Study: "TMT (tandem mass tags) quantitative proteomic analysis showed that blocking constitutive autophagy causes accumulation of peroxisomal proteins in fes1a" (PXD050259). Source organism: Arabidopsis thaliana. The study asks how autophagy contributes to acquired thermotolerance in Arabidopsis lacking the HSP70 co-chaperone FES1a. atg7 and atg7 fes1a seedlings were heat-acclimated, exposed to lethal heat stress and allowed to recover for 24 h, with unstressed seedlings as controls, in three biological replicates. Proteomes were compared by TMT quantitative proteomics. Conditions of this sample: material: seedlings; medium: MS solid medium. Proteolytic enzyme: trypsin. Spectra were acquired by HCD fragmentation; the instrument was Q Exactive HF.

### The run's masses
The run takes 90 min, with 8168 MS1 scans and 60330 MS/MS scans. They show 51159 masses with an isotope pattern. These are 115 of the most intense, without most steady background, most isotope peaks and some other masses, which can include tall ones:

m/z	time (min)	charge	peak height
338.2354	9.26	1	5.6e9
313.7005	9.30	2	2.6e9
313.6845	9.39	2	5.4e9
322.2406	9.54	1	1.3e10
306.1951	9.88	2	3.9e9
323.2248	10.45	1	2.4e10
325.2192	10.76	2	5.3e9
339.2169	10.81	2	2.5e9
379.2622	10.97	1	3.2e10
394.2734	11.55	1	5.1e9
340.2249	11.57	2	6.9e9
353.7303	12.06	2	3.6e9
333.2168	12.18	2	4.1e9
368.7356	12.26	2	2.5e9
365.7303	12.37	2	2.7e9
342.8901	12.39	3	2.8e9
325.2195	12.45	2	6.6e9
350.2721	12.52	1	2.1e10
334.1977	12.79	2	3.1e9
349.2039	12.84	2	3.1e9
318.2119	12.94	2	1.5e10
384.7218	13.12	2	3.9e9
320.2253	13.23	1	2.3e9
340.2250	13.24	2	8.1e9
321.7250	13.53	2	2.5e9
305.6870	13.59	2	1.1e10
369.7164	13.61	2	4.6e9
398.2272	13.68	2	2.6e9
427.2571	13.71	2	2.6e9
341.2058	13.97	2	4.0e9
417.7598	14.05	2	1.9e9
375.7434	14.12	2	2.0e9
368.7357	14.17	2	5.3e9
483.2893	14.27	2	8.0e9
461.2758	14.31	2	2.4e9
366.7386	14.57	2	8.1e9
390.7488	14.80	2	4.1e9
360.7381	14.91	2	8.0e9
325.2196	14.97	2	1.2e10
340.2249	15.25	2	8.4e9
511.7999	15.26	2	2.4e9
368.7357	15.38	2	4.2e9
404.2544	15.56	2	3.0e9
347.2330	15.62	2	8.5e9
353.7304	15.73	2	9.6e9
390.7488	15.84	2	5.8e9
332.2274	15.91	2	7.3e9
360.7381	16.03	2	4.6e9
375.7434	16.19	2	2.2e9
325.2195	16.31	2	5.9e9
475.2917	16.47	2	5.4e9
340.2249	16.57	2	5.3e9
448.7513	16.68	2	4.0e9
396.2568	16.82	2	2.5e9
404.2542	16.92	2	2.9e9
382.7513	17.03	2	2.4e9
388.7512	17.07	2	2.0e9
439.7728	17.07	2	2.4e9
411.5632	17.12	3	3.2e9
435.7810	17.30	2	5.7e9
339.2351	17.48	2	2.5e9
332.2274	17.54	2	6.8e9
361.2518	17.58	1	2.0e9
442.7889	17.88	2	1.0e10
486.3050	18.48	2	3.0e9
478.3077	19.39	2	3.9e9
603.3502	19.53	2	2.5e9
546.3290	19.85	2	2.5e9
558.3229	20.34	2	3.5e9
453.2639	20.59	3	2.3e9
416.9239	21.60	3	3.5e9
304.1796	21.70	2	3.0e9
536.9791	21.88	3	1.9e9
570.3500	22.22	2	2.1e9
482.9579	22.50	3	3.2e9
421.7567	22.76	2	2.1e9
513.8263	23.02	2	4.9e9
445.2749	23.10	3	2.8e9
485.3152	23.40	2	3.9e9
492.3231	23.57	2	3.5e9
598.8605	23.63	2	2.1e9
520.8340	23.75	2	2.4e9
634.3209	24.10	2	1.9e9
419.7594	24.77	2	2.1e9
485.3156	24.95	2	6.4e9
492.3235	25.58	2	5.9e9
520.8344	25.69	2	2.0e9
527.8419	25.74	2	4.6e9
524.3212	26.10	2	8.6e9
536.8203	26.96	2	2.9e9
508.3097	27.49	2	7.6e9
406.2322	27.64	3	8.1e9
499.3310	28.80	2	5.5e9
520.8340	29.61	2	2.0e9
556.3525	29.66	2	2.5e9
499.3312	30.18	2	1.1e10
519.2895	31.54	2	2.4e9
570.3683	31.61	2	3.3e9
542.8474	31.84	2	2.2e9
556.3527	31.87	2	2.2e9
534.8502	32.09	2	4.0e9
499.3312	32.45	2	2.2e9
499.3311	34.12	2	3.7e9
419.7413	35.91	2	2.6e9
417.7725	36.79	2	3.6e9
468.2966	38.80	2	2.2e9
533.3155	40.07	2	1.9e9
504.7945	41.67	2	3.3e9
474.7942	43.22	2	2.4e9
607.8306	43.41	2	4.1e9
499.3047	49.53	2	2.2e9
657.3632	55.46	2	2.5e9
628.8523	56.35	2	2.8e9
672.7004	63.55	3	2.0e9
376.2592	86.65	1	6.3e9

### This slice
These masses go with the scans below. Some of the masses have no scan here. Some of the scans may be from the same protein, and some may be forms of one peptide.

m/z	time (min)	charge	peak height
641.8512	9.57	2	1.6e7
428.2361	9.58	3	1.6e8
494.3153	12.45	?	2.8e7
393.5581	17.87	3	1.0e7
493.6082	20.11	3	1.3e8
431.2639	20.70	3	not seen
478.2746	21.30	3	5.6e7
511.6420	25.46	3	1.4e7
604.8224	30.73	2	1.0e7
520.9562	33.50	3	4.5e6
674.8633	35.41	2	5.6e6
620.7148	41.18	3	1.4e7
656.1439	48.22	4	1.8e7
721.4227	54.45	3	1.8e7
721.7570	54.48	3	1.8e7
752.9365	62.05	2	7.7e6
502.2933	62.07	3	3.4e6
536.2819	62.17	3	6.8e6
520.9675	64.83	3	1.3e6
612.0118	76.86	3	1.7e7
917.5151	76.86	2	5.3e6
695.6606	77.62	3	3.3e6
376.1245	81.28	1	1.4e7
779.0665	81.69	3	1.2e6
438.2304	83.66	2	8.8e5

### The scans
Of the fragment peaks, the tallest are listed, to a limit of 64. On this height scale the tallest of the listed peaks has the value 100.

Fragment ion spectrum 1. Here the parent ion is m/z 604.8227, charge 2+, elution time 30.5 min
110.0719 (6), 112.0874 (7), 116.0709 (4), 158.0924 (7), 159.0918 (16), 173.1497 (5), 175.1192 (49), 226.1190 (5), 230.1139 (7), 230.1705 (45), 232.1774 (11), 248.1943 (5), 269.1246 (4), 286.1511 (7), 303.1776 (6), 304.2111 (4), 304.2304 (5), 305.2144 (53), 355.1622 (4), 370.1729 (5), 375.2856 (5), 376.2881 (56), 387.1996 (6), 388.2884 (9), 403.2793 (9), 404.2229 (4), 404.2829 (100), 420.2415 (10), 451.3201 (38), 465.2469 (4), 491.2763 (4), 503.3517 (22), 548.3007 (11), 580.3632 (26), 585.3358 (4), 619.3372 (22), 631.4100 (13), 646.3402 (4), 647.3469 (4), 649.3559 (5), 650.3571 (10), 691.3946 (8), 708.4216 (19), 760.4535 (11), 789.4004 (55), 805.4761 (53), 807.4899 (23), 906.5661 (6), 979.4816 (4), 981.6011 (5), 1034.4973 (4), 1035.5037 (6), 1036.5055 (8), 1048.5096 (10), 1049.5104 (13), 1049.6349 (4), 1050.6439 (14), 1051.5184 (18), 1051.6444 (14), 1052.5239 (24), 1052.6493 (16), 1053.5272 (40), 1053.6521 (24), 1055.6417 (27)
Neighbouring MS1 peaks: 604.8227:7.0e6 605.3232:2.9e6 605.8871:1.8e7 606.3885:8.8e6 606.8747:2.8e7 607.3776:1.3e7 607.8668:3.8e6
Likeliest peptide: (+304.21)-DGAAWTQR
How sure: 0.99
Other candidates: none
Assignments:
y1 175.1192
y2 303.1776
y3 404.2229
y7 789.4004
b1 420.2415
b3 548.3007
b4 619.3372
y1-NH3 158.0924
y2-NH3 286.1511
y3-NH3 387.1996
R-NH3 immonium 112.0874
W immonium 159.0918
whole tag 305.2144

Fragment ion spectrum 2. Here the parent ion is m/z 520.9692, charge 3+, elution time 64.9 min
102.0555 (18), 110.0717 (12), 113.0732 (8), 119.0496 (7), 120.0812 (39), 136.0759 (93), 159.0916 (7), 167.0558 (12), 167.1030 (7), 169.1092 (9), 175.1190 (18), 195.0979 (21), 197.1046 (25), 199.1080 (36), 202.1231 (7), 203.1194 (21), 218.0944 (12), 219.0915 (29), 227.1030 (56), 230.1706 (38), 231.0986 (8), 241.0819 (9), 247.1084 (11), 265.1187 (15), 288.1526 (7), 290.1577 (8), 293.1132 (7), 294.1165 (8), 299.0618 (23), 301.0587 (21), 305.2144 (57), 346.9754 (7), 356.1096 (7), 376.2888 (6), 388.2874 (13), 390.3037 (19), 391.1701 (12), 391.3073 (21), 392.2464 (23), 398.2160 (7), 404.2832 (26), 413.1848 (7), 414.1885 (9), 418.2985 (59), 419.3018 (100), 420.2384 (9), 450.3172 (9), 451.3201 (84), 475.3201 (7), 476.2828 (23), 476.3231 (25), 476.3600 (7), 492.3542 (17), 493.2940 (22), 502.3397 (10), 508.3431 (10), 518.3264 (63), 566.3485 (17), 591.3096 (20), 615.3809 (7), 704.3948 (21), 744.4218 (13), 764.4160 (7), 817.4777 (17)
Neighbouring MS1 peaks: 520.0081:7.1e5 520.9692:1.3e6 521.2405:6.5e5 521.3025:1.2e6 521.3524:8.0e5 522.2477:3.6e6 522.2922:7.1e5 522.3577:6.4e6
Likeliest peptide: (+304.21)-VNPELIDSTIR
How sure: 0.99
Other candidates: none
Assignments:
y1 175.1190
y4 476.2828
y5 591.3096
y6 704.3948
y7 817.4777
b1 404.2832
b2 518.3264
b3 615.3809
b4 744.4218
a1 376.2888
E immonium 102.0555
whole tag 305.2144

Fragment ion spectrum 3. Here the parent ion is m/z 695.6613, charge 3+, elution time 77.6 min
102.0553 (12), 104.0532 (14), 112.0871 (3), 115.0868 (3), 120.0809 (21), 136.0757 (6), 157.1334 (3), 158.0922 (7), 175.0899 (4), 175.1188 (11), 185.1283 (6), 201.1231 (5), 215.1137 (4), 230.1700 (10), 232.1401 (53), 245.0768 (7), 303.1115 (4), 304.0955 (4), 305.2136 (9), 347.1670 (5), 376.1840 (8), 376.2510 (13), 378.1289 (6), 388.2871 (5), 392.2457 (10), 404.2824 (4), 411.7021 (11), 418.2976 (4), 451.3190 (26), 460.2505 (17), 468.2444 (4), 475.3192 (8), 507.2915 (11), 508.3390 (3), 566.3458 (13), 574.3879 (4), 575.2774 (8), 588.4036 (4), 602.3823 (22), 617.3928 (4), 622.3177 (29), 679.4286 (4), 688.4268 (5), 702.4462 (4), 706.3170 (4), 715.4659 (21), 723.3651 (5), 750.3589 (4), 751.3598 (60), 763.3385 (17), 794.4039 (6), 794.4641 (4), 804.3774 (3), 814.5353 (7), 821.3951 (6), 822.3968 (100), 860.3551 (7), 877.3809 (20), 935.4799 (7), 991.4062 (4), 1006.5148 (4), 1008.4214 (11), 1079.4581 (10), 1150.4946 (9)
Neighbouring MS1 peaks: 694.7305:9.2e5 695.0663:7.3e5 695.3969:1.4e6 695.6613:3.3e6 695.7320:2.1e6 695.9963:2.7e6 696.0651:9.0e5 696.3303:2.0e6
Likeliest peptide: (+304.21)-AMDEAIAAMNGMDLDGR
How sure: 0.99
Other candidates: none
Assignments:
y1 175.1188
y2 232.1401
y3 347.1670
y4 460.2505
y5 575.2774
y6 706.3170
y7 763.3385
y8 877.3809
y9 1008.4214
y10 1079.4581
y11 1150.4946
b1 376.2510
b2 507.2915
b3 622.3177
b4 751.3598
b5 822.3968
b6 935.4799
b7 1006.5148
y1-NH3 158.0922
y2-NH3 215.1137
y8-NH3 860.3551
a4 723.3651
a5 794.4039
int AI-CO 157.1334
int AI 185.1283
int DE 245.0768
int MNG 303.1115
int GMD 304.0955
E immonium 102.0553
M immonium 104.0532
R-NH3 immonium 112.0871
whole tag 305.2136

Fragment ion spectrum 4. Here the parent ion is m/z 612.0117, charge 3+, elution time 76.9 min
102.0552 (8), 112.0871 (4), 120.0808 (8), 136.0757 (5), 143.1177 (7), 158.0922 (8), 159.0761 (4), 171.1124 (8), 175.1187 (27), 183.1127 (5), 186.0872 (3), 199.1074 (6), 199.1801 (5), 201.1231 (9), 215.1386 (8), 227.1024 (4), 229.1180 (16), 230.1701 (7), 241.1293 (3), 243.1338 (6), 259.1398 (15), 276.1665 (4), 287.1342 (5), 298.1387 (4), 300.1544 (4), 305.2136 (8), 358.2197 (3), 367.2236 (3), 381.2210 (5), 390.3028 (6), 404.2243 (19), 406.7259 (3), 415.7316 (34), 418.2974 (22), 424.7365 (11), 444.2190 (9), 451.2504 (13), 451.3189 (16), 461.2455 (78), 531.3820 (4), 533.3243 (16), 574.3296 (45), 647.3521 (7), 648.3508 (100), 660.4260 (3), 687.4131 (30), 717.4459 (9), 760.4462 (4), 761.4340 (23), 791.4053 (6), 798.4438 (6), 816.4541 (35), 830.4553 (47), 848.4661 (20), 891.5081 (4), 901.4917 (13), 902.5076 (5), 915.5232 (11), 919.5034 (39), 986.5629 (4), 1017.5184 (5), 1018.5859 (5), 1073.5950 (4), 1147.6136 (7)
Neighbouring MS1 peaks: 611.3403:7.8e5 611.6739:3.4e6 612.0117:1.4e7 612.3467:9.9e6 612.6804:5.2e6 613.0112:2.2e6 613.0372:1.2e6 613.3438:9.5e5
Likeliest peptide: (+304.21)-IDDISAVELIGGATR
How sure: 0.99
Other candidates: none
Assignments:
y1 175.1187
y2 276.1665
y4 404.2243
y5 461.2455
y6 574.3296
y7 687.4131
y8 816.4541
y9 915.5232
y10 986.5629
y11 1073.5950
b1 418.2974
b2 533.3243
b3 648.3508
b4 761.4340
b5 848.4661
b6 919.5034
b8 1147.6136
y1-NH3 158.0922
y2-NH3 259.1398
y5-NH3 444.2190
y8-H2O 798.4438
b5-H2O 830.4553
b6-H2O 901.4917
a1 390.3028
a6 891.5081
int AV-CO 143.1177
int SA 159.0761
int AV 171.1124
int IS-H2O 183.1127
int GGA 186.0872
int IS 201.1231
int EL-CO 215.1386
int DI 229.1180
int EL 243.1338
int GGAT 287.1342
int AVE 300.1544
E immonium 102.0552
R-NH3 immonium 112.0871
whole tag 305.2136

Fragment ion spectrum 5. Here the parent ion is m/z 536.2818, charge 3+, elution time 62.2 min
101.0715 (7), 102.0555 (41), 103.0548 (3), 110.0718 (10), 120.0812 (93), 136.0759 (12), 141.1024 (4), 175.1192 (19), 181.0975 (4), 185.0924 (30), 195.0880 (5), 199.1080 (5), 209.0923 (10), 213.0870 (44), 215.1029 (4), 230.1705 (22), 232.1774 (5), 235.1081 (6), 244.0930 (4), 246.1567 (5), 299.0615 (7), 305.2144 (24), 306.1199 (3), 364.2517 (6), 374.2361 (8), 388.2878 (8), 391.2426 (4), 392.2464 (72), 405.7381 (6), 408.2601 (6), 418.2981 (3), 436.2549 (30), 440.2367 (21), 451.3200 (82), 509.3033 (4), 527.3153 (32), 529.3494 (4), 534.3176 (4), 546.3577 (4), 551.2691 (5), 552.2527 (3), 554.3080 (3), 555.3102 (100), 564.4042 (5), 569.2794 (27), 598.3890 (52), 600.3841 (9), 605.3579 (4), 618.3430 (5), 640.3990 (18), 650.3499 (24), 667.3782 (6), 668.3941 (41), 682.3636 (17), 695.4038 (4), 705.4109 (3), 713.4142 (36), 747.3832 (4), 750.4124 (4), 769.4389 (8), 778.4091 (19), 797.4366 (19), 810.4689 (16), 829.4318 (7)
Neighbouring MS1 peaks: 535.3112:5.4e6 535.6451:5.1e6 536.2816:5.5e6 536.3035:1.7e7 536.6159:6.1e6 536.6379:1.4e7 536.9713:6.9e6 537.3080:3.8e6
Likeliest peptide: (+304.21)-MVDQFIEGHAR
How sure: 0.99
Other candidates: none
Assignments:
y1 175.1192
y2 246.1567
y4 440.2367
y5 569.2794
y6 682.3636
y7 829.4318
b1 436.2549
b3 650.3499
b4 778.4091
y5-H2O 551.2691
y5-NH3 552.2527
a1 408.2601
a4 750.4124
Q immonium 101.0715
E immonium 102.0555
H immonium 110.0718
F immonium 120.0812
whole tag 305.2144

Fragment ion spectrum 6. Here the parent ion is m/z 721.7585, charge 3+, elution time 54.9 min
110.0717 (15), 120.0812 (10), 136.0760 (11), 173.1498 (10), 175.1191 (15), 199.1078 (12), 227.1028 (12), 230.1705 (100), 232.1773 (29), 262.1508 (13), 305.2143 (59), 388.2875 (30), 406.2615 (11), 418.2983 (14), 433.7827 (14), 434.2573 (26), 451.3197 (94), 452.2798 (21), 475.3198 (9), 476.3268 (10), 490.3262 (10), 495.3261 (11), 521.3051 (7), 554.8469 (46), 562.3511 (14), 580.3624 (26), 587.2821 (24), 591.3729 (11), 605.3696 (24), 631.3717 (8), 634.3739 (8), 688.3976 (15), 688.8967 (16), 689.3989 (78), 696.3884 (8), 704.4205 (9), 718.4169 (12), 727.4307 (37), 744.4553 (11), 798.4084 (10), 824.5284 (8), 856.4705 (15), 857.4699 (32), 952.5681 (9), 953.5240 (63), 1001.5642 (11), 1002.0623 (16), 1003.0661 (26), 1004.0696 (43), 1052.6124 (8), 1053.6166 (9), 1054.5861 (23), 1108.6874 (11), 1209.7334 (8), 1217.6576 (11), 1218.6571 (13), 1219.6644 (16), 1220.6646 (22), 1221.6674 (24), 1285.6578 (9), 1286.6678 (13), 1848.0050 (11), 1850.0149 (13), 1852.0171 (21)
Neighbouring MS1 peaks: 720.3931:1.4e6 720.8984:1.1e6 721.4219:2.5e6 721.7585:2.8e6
Likeliest peptide: (+304.21)-EK(+304.21)LETPEFEK(+304.21) with an M+1 precursor
How sure: 0.99
Other candidates: none
Assignments:
y1 451.3197
y2 580.3624
y3 727.4307
y4 856.4705
y5 953.5240
b1 434.2573
b2²⁺ 433.7827
b3²⁺ 490.3262
b4 1108.6874
b4²⁺ 554.8469
b5 1209.7334
b5²⁺ 605.3696
b7²⁺ 718.4169
y2-H2O 562.3511
a1 406.2615
F immonium 120.0812
whole tag 305.2143
y4+i 857.4699

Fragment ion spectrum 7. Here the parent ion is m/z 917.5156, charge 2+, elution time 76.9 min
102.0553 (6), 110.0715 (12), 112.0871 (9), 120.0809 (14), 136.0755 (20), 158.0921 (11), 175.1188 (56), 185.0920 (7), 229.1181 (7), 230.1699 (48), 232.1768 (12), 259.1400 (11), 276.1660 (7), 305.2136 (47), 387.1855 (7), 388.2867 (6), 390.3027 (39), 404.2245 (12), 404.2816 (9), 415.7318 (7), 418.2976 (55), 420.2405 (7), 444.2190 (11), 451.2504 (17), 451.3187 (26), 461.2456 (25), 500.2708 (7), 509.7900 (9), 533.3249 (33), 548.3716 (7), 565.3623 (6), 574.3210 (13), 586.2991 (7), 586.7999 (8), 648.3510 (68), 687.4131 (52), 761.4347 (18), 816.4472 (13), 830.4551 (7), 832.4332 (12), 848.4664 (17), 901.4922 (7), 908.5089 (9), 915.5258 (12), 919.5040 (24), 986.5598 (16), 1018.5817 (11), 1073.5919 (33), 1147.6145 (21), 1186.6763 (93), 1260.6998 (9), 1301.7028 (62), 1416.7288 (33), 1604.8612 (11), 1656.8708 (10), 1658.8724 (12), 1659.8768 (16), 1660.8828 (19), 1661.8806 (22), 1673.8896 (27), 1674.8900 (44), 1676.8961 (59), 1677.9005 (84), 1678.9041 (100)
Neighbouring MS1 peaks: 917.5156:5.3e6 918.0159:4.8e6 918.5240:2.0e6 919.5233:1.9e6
The same neutral mass as scan 4, in a different charge state and at about the same time. Recurring here: that scan's y1, y2, y4, y5, y7, y9, y10 and y11.
Likeliest peptide: (+304.21)-IDDISAVELIGGATR
How sure: 0.99
Other candidates: none
Assignments:
y1 175.1188
y2 276.1660
y4 404.2245
y5 461.2456
y7 687.4131
y9 915.5258
y10 986.5598
y11 1073.5919
y12 1186.6763
y13 1301.7028
y14 1416.7288
b1 418.2976
b2 533.3249
b3 648.3510
b4 761.4347
b5 848.4664
b6 919.5040
b8 1147.6145
b9 1260.6998
y1-NH3 158.0921
y2-NH3 259.1400
y5-NH3 444.2190
b5-H2O 830.4551
b6-H2O 901.4922
a1 390.3027
parent-H2O²⁺ 908.5089
int DI 229.1181
int DISA 387.1855
E immonium 102.0553
R-NH3 immonium 112.0871
whole tag 305.2136

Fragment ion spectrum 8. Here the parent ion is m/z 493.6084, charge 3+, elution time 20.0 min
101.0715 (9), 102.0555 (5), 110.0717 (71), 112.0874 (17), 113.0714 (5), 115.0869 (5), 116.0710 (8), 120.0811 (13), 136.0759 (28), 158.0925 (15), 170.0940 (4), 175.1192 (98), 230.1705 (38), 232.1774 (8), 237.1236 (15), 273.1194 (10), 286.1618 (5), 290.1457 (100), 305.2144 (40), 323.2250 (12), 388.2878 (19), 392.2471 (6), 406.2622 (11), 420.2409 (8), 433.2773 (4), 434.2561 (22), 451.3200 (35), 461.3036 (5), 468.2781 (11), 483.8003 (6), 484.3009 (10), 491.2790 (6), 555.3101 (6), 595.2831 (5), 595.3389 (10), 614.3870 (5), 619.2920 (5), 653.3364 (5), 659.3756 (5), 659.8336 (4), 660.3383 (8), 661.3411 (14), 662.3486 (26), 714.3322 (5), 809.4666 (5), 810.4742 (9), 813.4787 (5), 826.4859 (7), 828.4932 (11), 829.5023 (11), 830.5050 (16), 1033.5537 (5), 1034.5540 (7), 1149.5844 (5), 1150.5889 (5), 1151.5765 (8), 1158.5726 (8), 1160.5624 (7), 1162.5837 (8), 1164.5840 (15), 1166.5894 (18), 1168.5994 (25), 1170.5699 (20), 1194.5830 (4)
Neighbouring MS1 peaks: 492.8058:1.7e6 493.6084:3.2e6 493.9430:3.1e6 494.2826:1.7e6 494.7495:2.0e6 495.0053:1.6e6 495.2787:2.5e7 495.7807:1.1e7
Likeliest peptide: (+304.21)-YSSK(+304.21)DDR
How sure: 0.95
Other candidates: none
Assignments:
y1 175.1192
y2 290.1457
b1 468.2781
b2 555.3101
b5²⁺ 595.3389
y1-NH3 158.0925
y2-NH3 273.1194
R-NH3 immonium 112.0874
Y immonium 136.0759
whole tag 305.2144

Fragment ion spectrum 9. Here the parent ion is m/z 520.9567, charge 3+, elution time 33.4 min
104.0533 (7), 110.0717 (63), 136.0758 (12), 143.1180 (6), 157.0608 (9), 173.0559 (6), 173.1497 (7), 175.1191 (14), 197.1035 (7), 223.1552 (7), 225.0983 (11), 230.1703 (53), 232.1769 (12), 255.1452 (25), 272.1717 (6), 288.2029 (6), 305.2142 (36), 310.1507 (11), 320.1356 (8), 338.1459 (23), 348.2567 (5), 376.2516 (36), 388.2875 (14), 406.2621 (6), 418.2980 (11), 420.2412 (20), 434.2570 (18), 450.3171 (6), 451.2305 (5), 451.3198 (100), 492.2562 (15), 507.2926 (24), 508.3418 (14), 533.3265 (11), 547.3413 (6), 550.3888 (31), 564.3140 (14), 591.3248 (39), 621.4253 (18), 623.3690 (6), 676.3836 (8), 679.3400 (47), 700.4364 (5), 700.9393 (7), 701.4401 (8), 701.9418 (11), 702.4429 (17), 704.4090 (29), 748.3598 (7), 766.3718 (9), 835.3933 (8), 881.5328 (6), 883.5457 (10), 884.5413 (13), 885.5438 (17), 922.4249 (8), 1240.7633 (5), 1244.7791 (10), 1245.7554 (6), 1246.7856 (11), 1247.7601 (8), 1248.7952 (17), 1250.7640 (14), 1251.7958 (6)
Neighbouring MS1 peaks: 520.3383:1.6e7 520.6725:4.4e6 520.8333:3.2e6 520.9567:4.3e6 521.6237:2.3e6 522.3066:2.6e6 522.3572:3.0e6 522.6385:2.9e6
Likeliest peptide: (+304.21)-AMGDSSSAVK(+304.21)
How sure: 0.99
Other candidates: none
Assignments:
y1 451.3198
y2 550.3888
y3 621.4253
b1 376.2516
b2 507.2926
b3 564.3140
b4 679.3400
b5 766.3718
b5-H2O 748.3598
b6-H2O 835.3933
b7-H2O 922.4249
a1 348.2567
M immonium 104.0533
whole tag 305.2142

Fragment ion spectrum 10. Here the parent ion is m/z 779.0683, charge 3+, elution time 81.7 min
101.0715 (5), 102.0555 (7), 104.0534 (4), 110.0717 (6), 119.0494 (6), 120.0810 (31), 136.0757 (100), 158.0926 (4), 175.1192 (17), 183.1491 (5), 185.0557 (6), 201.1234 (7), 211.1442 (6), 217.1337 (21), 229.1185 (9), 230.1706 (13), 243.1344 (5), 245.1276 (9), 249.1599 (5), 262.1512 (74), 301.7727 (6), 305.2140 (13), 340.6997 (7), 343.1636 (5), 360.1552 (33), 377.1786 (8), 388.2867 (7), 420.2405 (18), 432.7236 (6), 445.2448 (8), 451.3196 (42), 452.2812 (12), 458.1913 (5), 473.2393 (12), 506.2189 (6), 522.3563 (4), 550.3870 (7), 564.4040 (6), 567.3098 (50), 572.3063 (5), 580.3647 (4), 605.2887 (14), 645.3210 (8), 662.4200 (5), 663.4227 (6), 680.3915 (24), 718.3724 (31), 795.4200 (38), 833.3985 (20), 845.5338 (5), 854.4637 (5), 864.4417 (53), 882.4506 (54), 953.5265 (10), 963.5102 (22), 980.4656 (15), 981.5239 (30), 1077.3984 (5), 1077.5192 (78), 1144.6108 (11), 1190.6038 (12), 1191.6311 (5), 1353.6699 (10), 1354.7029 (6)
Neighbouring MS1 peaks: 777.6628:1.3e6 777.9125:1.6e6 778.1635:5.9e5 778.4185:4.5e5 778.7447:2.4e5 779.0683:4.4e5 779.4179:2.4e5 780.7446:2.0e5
Likeliest peptide: (+304.21)-DFIDSVYLPFDIVEDSR with an M+1 precursor
How sure: 0.99
Other candidates: none
Assignments:
y1 175.1192
y2 262.1512
y3 377.1786
y4 506.2189
y5 605.2887
y6 718.3724
y7 833.3985
y8 980.4656
y9 1077.5192
y10 1190.6038
y11 1353.6699
b1 420.2405
b2 567.3098
b3 680.3915
b4 795.4200
b5 882.4506
b6 981.5239
y1-NH3 158.0926
y2-NH3 245.1276
y3-NH3 360.1552
b5-H2O 864.4417
b6-H2O 963.5102
a6 953.5265
int LP-CO 183.1491
int ID-CO 201.1234
int LP 211.1442
int ID 229.1185
int LPFD 473.2393
int PFDIV 572.3063
E immonium 102.0555
F immonium 120.0810
Y immonium 136.0757
whole tag 305.2140

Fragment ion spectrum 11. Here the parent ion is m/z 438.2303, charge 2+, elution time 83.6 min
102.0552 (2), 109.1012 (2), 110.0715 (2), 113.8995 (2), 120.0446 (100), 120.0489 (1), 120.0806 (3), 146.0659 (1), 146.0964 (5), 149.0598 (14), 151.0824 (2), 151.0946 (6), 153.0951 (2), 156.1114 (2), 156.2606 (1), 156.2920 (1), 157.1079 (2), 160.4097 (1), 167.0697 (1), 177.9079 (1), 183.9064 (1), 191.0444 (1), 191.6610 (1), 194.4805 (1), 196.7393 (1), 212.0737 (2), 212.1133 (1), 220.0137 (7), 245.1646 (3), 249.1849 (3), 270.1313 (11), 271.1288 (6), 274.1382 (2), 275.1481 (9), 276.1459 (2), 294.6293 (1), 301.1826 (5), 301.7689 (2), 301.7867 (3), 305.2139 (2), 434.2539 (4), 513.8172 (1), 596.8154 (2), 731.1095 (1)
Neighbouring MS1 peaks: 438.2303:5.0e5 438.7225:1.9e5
Likeliest peptide: none found

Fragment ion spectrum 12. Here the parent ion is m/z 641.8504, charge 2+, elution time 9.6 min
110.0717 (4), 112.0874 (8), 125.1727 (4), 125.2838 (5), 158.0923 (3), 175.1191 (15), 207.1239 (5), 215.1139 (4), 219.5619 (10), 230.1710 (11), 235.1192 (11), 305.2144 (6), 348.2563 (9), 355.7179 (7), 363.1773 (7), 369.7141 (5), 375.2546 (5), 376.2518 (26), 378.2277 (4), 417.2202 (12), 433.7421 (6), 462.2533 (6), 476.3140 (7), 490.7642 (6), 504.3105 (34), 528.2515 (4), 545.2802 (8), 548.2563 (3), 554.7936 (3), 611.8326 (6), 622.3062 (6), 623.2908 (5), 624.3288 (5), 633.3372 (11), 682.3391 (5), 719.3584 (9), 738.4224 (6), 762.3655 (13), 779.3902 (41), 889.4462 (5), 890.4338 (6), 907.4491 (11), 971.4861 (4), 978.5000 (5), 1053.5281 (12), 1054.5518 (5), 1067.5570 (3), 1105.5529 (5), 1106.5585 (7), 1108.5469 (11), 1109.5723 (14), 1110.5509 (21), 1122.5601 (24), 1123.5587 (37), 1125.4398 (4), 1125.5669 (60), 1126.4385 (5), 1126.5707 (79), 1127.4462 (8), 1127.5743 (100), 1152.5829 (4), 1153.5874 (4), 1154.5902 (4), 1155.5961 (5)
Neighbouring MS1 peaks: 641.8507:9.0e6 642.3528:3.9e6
Likeliest peptide: (+304.21)-AQPHQGGAGR
How sure: 0.99
Other candidates: none
Assignments:
y1 175.1191
y5 417.2202
y6 545.2802
y7 682.3391
y8 779.3902
y9 907.4491
b1 376.2518
b2 504.3105
b4 738.4224
b5²⁺ 433.7421
b6²⁺ 462.2533
b7²⁺ 490.7642
b9²⁺ 554.7936
y1-NH3 158.0923
y2-NH3 215.1139
y6-NH3 528.2515
y8-NH3 762.3655
a1 348.2563
a2 476.3140
parent-NH3²⁺ 633.3372
int QPH 363.1773
int PHQGGA 548.2563
H immonium 110.0717
R-NH3 immonium 112.0874
whole tag 305.2144

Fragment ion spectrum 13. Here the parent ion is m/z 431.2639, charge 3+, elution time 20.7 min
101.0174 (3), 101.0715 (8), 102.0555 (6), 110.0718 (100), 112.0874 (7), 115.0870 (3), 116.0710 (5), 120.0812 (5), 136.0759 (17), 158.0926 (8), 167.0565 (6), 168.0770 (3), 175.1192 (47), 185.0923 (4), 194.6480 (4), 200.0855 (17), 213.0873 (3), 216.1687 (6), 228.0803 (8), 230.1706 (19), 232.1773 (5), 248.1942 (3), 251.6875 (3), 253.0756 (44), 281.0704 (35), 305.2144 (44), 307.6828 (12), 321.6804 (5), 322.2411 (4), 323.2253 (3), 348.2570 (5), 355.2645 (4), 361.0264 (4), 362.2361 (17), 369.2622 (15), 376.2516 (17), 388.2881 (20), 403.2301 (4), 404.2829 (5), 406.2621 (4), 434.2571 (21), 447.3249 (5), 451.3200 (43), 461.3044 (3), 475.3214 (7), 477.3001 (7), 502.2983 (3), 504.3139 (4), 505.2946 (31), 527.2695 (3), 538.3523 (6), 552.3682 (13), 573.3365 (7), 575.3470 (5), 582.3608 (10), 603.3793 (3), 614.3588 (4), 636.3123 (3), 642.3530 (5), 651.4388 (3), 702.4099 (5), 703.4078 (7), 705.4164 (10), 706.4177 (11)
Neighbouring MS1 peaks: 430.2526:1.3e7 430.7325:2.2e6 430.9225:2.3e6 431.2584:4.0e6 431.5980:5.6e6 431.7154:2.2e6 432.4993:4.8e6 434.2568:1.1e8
Likeliest peptide: unidentified

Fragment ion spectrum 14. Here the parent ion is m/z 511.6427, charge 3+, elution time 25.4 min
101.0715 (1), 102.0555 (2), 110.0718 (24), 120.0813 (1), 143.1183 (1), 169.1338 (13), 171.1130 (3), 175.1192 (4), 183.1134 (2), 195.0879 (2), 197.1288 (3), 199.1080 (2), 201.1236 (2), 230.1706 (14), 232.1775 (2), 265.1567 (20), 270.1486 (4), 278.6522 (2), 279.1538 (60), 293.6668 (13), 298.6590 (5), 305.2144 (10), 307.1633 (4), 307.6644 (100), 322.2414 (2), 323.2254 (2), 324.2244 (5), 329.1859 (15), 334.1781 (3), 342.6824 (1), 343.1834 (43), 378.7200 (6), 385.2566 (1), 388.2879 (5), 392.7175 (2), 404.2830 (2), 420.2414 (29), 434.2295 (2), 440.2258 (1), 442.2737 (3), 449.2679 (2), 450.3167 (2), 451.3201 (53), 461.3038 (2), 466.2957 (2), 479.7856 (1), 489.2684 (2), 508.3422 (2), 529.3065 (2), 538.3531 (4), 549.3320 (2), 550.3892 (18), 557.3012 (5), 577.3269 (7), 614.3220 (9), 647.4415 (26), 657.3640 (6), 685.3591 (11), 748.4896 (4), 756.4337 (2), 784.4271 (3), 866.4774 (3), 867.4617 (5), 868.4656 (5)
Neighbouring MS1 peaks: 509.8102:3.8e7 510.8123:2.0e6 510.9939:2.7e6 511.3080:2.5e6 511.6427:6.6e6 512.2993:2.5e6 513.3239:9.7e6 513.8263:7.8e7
Likeliest peptide: (+304.21)-DHGAVTPVK(+304.21) with an M+1 precursor
How sure: 0.99
Other candidates: none
Assignments:
y1 451.3201
y2 550.3892
y3 647.4415
y3²⁺ 324.2244
y4 748.4896
b1 420.2414
b2 557.3012
b2²⁺ 279.1538
b3 614.3220
b3²⁺ 307.6644
b4 685.3591
b4²⁺ 343.1834
b5 784.4271
b5²⁺ 392.7175
b2-H2O²⁺ 270.1486
b3-H2O²⁺ 298.6590
b4-H2O²⁺ 334.1781
b6-H2O 867.4617
a2 529.3065
a4 657.3640
a5 756.4337
int AV-CO 143.1183
int PV-CO 169.1338
int AV 171.1130
int VT-H2O 183.1134
int HG 195.0879
int PV 197.1288
int TP 199.1080
int VT 201.1236
H immonium 110.0718
whole tag 305.2144
b6-H2O+i 868.4656

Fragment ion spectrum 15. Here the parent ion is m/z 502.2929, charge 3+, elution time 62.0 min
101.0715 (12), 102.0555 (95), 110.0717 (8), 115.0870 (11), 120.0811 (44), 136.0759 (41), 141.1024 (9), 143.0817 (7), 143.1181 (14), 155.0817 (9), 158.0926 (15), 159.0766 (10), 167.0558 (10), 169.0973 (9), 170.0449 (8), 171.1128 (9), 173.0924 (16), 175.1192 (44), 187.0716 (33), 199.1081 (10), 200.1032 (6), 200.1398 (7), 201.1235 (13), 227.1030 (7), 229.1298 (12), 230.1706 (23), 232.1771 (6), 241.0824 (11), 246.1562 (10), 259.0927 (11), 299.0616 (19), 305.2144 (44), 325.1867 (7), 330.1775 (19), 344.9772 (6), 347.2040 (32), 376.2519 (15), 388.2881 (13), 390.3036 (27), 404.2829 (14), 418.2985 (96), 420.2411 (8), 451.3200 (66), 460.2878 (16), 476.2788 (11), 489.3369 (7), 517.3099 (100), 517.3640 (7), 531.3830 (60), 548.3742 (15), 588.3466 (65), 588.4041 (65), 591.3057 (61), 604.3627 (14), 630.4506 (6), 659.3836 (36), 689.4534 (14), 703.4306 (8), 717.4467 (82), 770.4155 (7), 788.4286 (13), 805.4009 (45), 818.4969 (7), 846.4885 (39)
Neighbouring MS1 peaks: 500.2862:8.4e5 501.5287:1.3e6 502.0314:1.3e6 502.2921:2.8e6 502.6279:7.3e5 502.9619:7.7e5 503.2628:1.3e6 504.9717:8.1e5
Likeliest peptide: (+304.21)-LLGEEAAGITAR
How sure: 0.99
Other candidates: none
Assignments:
y1 175.1192
y2 246.1562
y3 347.2040
y4 460.2878
y5 517.3099
y6 588.3466
y7 659.3836
y8 788.4286
b1 418.2985
b2 531.3830
b3 588.4041
b4 717.4467
b5 846.4885
y1-NH3 158.0926
y2-NH3 229.1298
y3-NH3 330.1775
y8-H2O 770.4155
a1 390.3036
a4 689.4534
a5 818.4969
int AA-CO 115.0870
int AA 143.0817
int LG-CO 143.1181
int TA-H2O 155.0817
int GE-CO 159.0766
int LG 171.1128
int TA 173.0924
int GE 187.0716
int AAG 200.1032
int EE-H2O 241.0824
int EE 259.0927
E immonium 102.0555
whole tag 305.2144

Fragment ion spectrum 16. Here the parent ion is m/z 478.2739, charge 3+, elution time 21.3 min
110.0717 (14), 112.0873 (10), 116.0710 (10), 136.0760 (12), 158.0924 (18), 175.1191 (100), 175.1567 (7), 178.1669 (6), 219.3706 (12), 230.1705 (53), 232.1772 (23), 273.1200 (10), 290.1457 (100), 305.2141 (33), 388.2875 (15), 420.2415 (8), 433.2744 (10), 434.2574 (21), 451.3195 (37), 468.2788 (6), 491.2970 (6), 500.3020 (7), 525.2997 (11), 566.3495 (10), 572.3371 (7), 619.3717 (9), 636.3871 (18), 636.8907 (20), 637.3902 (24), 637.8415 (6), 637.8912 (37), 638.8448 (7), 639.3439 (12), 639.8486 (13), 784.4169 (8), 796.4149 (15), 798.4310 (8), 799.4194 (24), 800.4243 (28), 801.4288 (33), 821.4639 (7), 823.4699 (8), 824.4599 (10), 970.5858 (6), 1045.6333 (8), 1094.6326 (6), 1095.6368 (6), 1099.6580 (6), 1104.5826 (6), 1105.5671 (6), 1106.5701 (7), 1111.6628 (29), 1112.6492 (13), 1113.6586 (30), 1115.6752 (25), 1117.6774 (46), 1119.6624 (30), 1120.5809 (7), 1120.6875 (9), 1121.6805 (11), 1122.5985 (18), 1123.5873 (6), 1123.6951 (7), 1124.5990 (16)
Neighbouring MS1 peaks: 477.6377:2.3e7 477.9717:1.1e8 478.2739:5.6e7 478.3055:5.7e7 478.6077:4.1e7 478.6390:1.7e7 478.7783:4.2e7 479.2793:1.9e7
Likeliest peptide: (+304.21)-YGAK(+304.21)DDR
How sure: 0.95
Other candidates: none
Assignments:
y1 175.1191
y2 290.1457
b1 468.2788
b2 525.2997
b5²⁺ 572.3371
y1-NH3 158.0924
y2-NH3 273.1200
int AK(+304.21)D 619.3717
R-NH3 immonium 112.0873
Y immonium 136.0760
whole tag 305.2141

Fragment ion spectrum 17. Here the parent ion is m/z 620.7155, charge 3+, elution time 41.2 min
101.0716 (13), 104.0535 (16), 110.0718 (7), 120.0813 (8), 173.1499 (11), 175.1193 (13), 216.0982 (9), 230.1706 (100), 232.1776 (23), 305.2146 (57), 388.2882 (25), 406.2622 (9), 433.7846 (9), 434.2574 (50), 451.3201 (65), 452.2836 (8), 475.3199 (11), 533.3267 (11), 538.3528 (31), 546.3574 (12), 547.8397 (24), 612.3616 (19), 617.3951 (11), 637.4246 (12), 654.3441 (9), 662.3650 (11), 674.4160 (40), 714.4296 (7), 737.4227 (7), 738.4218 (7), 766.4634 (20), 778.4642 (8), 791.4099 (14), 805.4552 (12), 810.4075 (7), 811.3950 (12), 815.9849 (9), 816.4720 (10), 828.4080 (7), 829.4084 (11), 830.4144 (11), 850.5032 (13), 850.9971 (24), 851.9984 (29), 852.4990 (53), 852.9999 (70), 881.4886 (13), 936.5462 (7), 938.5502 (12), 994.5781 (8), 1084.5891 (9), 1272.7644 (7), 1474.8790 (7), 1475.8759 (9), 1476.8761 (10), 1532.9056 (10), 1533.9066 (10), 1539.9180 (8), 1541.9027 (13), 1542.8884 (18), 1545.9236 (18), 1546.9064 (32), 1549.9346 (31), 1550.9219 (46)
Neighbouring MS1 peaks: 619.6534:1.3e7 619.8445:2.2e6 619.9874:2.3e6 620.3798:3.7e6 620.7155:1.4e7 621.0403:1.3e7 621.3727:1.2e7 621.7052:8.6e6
Likeliest peptide: (+304.21)-EK(+304.21)IDEVSK(+304.21)
How sure: 0.99
Other candidates: none
Assignments:
y1 451.3201
y2 538.3528
y3 637.4246
y4 766.4634
y5 881.4886
y6 994.5781
b1 434.2574
b2²⁺ 433.7846
b4²⁺ 547.8397
b5²⁺ 612.3616
a1 406.2622
whole tag 305.2146

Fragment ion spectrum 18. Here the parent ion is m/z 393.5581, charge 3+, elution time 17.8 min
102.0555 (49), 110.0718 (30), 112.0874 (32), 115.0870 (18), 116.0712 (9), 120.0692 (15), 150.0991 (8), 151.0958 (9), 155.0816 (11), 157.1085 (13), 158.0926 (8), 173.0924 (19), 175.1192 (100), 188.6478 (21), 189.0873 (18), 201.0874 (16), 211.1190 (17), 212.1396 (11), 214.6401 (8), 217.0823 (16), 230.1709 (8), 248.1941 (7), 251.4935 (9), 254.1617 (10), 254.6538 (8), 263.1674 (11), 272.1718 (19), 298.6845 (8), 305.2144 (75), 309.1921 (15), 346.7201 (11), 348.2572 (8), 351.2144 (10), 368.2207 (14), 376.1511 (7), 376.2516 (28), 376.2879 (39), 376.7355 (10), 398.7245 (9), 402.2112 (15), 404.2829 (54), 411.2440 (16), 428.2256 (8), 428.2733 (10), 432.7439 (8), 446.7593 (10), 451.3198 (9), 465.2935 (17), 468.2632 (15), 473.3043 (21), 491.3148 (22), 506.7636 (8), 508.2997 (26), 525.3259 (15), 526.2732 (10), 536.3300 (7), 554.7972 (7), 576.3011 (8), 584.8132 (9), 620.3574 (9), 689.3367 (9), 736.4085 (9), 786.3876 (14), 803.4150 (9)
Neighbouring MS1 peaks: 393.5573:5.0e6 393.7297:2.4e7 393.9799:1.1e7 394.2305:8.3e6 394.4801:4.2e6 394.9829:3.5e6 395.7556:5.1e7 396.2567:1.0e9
Likeliest peptide: (+304.21)-APYDRPR
How sure: 0.95
Other candidates: none
Assignments:
y1 175.1192
y2 272.1718
y3 428.2733
y3²⁺ 214.6401
y6 803.4150
y6²⁺ 402.2112
b1 376.2516
b2 473.3043
y1-H2O 157.1085
y1-NH3 158.0926
y2-H2O 254.1617
y3-NH3 411.2440
y4-NH3 526.2732
y5-NH3 689.3367
y6-NH3 786.3876
a1 348.2572
int PYD 376.1511
R-NH3 immonium 112.0874
whole tag 305.2144

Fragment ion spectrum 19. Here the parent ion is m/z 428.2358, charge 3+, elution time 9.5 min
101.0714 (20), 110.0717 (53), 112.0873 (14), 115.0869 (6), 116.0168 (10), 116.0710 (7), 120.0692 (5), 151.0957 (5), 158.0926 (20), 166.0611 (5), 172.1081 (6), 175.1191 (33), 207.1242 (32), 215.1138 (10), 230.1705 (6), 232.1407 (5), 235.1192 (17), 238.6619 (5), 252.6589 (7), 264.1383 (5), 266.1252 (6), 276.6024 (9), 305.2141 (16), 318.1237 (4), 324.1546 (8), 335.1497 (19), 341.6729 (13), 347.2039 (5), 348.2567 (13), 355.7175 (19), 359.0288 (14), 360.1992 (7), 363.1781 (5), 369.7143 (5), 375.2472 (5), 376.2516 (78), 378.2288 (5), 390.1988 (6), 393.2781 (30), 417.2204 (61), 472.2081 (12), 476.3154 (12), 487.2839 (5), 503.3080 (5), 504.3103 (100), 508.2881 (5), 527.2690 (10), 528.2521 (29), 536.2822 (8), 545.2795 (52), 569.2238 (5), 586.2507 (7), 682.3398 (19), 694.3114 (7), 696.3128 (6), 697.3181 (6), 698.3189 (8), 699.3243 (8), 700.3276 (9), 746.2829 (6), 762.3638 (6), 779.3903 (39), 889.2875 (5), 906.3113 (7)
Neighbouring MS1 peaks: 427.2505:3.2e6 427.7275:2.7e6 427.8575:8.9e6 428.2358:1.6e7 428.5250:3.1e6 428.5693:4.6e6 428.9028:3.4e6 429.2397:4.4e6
The same neutral mass as scan 12, in a different charge state and at about the same time. The peaks in common include that scan's b1, b2, y1, y5, y6, y7 and y8.
Likeliest peptide: (+304.21)-AQPHQGGAGR
How sure: 0.99
Other candidates: none
Assignments:
y1 175.1191
y2 232.1407
y4 360.1992
y5 417.2204
y6 545.2795
y7 682.3398
y7²⁺ 341.6729
y8 779.3903
y8²⁺ 390.1988
b1 376.2516
b2 504.3103
b4²⁺ 369.7143
y1-NH3 158.0926
y2-NH3 215.1138
y6-NH3 528.2521
y8-NH3 762.3638
b2-NH3 487.2839
a1 348.2567
a2 476.3154
int PH-CO 207.1242
int PH 235.1192
int HQ 266.1252
int QPH 363.1781
Q immonium 101.0714
H immonium 110.0717
R-NH3 immonium 112.0873
whole tag 305.2141

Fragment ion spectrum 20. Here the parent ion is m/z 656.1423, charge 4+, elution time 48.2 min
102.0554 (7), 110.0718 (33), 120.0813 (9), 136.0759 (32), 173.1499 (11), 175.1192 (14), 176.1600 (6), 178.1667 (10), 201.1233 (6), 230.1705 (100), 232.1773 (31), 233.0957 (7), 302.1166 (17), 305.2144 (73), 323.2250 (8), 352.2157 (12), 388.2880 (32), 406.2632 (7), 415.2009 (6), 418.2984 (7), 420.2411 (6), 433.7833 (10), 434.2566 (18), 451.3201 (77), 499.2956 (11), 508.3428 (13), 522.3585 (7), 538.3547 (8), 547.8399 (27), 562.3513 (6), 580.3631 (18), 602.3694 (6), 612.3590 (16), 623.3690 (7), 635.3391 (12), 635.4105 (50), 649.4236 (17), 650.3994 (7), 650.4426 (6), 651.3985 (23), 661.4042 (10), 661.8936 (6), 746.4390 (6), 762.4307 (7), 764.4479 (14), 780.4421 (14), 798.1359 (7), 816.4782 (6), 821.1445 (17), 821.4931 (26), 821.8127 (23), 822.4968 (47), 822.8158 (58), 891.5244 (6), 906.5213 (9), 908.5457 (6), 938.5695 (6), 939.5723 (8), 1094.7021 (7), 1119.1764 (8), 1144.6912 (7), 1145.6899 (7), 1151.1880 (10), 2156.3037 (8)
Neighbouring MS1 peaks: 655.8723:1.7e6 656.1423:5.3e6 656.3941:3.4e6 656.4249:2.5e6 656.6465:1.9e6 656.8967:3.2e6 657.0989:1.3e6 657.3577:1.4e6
Relative to scan 17, this peptide measures about 761.42 Da heavier. Recurring here: scan 17's b1, b2²⁺, b4²⁺, b5²⁺ and y1.
Likeliest peptide: (+304.21)-EK(+304.21)IDEVSK(+304.21)EAEK(+304.21)
How sure: 0.99
Other candidates: none
Assignments:
y1 451.3201
y2 580.3631
y3 651.3985
y4 780.4421
y8²⁺ 764.4479
b1 434.2566
b2²⁺ 433.7833
b4²⁺ 547.8399
b5²⁺ 612.3590
b6²⁺ 661.8936
y2-H2O 562.3513
y4-H2O 762.4307
a1 406.2632
E immonium 102.0554
whole tag 305.2144

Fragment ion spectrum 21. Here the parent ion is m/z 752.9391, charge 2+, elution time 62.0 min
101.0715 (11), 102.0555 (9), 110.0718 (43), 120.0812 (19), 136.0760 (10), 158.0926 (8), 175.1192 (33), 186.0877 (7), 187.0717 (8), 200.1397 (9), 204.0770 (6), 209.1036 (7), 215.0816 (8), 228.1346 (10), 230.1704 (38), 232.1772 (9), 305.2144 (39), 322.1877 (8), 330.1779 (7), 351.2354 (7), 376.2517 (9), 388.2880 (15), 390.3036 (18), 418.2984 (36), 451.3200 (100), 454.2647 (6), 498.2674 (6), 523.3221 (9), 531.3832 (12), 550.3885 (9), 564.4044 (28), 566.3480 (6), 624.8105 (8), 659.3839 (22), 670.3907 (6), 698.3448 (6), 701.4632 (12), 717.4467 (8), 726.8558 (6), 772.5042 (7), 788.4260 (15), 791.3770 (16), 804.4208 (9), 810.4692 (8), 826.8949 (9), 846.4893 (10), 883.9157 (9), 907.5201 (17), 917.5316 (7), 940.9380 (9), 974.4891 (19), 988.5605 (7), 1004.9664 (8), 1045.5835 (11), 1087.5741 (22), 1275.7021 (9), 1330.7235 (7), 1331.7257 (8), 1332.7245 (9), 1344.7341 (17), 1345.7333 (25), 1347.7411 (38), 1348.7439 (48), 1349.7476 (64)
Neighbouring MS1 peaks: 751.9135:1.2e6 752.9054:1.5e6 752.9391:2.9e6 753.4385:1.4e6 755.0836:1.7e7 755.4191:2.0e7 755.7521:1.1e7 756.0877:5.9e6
The same neutral mass as scan 15, at another charge and at about the same time. Recurring here: that scan's b1, b2, b4, b5, y1, y7 and y8.
Likeliest peptide: (+304.21)-LLGEEAAGITAR
How sure: 0.99
Other candidates: none
Assignments:
y1 175.1192
y7 659.3839
y8 788.4260
y10 974.4891
y11 1087.5741
b1 418.2984
b2 531.3832
b4 717.4467
b5 846.4893
b6 917.5316
b7 988.5605
b8 1045.5835
y1-NH3 158.0926
y3-NH3 330.1779
a1 390.3036
E immonium 102.0555
whole tag 305.2144

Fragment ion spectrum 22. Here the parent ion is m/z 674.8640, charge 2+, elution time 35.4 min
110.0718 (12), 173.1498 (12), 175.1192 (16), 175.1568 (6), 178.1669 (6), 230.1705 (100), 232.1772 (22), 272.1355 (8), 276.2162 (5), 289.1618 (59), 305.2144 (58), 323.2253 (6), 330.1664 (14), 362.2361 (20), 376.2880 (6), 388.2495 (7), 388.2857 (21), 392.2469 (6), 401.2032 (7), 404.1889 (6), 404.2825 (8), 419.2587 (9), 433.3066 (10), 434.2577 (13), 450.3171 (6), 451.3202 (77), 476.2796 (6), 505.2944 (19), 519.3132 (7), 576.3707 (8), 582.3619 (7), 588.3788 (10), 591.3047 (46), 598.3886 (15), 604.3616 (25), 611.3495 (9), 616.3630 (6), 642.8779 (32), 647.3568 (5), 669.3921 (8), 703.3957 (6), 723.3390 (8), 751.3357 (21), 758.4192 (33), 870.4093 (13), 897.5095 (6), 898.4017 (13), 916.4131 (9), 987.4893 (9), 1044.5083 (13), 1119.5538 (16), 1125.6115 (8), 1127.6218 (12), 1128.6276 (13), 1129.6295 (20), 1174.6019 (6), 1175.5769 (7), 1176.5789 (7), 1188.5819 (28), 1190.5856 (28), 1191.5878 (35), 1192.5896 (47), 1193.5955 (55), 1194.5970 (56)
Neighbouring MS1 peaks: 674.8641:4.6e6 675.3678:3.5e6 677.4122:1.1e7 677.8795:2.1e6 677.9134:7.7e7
Likeliest peptide: (+304.21)-GGGDC(+57.02)FK(+304.21)
How sure: 0.99
Other candidates: none
Assignments:
y1 451.3202
y2 598.3886
y3 758.4192
y6 987.4893
b1 362.2361
b2 419.2587
b3 476.2796
b4 591.3047
b5 751.3357
b6 898.4017
y1-H2O 433.3066
a5 723.3390
a6 870.4093
whole tag 305.2144

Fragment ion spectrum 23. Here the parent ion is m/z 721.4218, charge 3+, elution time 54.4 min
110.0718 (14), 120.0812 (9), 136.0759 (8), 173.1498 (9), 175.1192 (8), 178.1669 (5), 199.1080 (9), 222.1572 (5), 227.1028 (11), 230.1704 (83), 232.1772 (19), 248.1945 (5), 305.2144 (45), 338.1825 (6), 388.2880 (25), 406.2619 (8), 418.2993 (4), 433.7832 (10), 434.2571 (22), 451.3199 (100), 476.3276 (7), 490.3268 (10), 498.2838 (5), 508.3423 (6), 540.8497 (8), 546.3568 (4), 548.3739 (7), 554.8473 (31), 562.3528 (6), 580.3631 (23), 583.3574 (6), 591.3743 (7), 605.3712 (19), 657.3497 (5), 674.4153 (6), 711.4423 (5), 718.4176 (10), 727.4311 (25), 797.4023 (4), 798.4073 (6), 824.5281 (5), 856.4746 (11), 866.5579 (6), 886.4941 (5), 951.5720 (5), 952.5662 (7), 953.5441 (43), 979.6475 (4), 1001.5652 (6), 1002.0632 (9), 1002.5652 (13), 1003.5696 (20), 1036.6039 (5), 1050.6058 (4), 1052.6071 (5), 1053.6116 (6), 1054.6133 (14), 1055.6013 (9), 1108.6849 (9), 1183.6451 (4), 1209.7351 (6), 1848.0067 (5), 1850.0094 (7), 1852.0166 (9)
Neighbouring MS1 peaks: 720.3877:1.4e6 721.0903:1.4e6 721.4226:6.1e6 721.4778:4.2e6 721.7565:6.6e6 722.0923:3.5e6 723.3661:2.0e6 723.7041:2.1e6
Likeliest peptide: (+304.21)-EK(+304.21)LETPEFEK(+304.21)
How sure: 0.99
Other candidates: none
Assignments:
y1 451.3199
y2 580.3631
y3 727.4311
y4 856.4746
b1 434.2571
b2 866.5579
b2²⁺ 433.7832
b3 979.6475
b3²⁺ 490.3268
b4 1108.6849
b4²⁺ 554.8473
b5 1209.7351
b5²⁺ 605.3712
b7²⁺ 718.4176
y2-H2O 562.3528
a1 406.2619
int TP 199.1080
int PE 227.1028
F immonium 120.0812
whole tag 305.2144

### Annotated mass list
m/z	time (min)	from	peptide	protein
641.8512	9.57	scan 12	(+304.21)-AQPHQGGAGR	RZ1A
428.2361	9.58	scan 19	(+304.21)-AQPHQGGAGR	RZ1A
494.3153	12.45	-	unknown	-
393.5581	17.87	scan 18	(+304.21)-APYDRPR	RZ1A
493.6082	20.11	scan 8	(+304.21)-YSSK(+304.21)DDR	RZ1A
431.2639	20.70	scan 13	unknown	-
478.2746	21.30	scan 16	(+304.21)-YGAK(+304.21)DDR	RZ1A
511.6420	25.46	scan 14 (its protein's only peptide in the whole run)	(+304.21)-DHGAVTPVK(+304.21) with an M+1 precursor	RD19A (rests on one peptide)
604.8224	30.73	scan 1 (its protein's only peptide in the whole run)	(+304.21)-DGAAWTQR	At1g27530 (rests on one peptide)
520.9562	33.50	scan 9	(+304.21)-AMGDSSSAVK(+304.21)	NCA1
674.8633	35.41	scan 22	(+304.21)-GGGDC(+57.02)FK(+304.21)	RZ1A
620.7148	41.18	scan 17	(+304.21)-EK(+304.21)IDEVSK(+304.21)	HSP70-17
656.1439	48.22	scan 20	(+304.21)-EK(+304.21)IDEVSK(+304.21)EAEK(+304.21)	HSP70-17
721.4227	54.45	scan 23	(+304.21)-EK(+304.21)LETPEFEK(+304.21)	HSP70-17
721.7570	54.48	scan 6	(+304.21)-EK(+304.21)LETPEFEK(+304.21) with an M+1 precursor	HSP70-17
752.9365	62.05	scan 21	(+304.21)-LLGEEAAGITAR	HSP70-17
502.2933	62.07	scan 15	(+304.21)-LLGEEAAGITAR	HSP70-17
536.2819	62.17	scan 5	(+304.21)-MVDQFIEGHAR	NCA1
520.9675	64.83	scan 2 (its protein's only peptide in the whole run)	(+304.21)-VNPELIDSTIR	WEB1 (rests on one peptide)
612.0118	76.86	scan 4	(+304.21)-IDDISAVELIGGATR	HSP70-17
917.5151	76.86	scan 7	(+304.21)-IDDISAVELIGGATR	HSP70-17
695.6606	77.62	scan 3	(+304.21)-AMDEAIAAMNGMDLDGR	RZ1A
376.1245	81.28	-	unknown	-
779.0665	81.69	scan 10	(+304.21)-DFIDSVYLPFDIVEDSR with an M+1 precursor	HSP70-17
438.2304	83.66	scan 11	unknown	-

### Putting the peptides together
- Scans 3, 8, 12, 16, 18, 19 and 22: 6 peptides of Glycine-rich RNA-binding protein RZ1A (RZ1A, Q9LIN3). These scans cover residues 60-76, 83-92, 116-122, 152-165 and 234-240 of its 245 residues.
- Scans 4, 6, 7, 10, 15, 17, 20, 21 and 23: 6 peptides of Heat shock 70 kDa protein 17 (HSP70-17, F4JMJ1). These scans cover residues 74-85, 107-123, 366-380, 675-684 and 772-783 of its 867 residues.
- Scans 5 and 9: 2 peptides of Protein NCA1 (NCA1, Q9M2V1). These scans cover residues 158-168 and 259-268 of its 405 residues.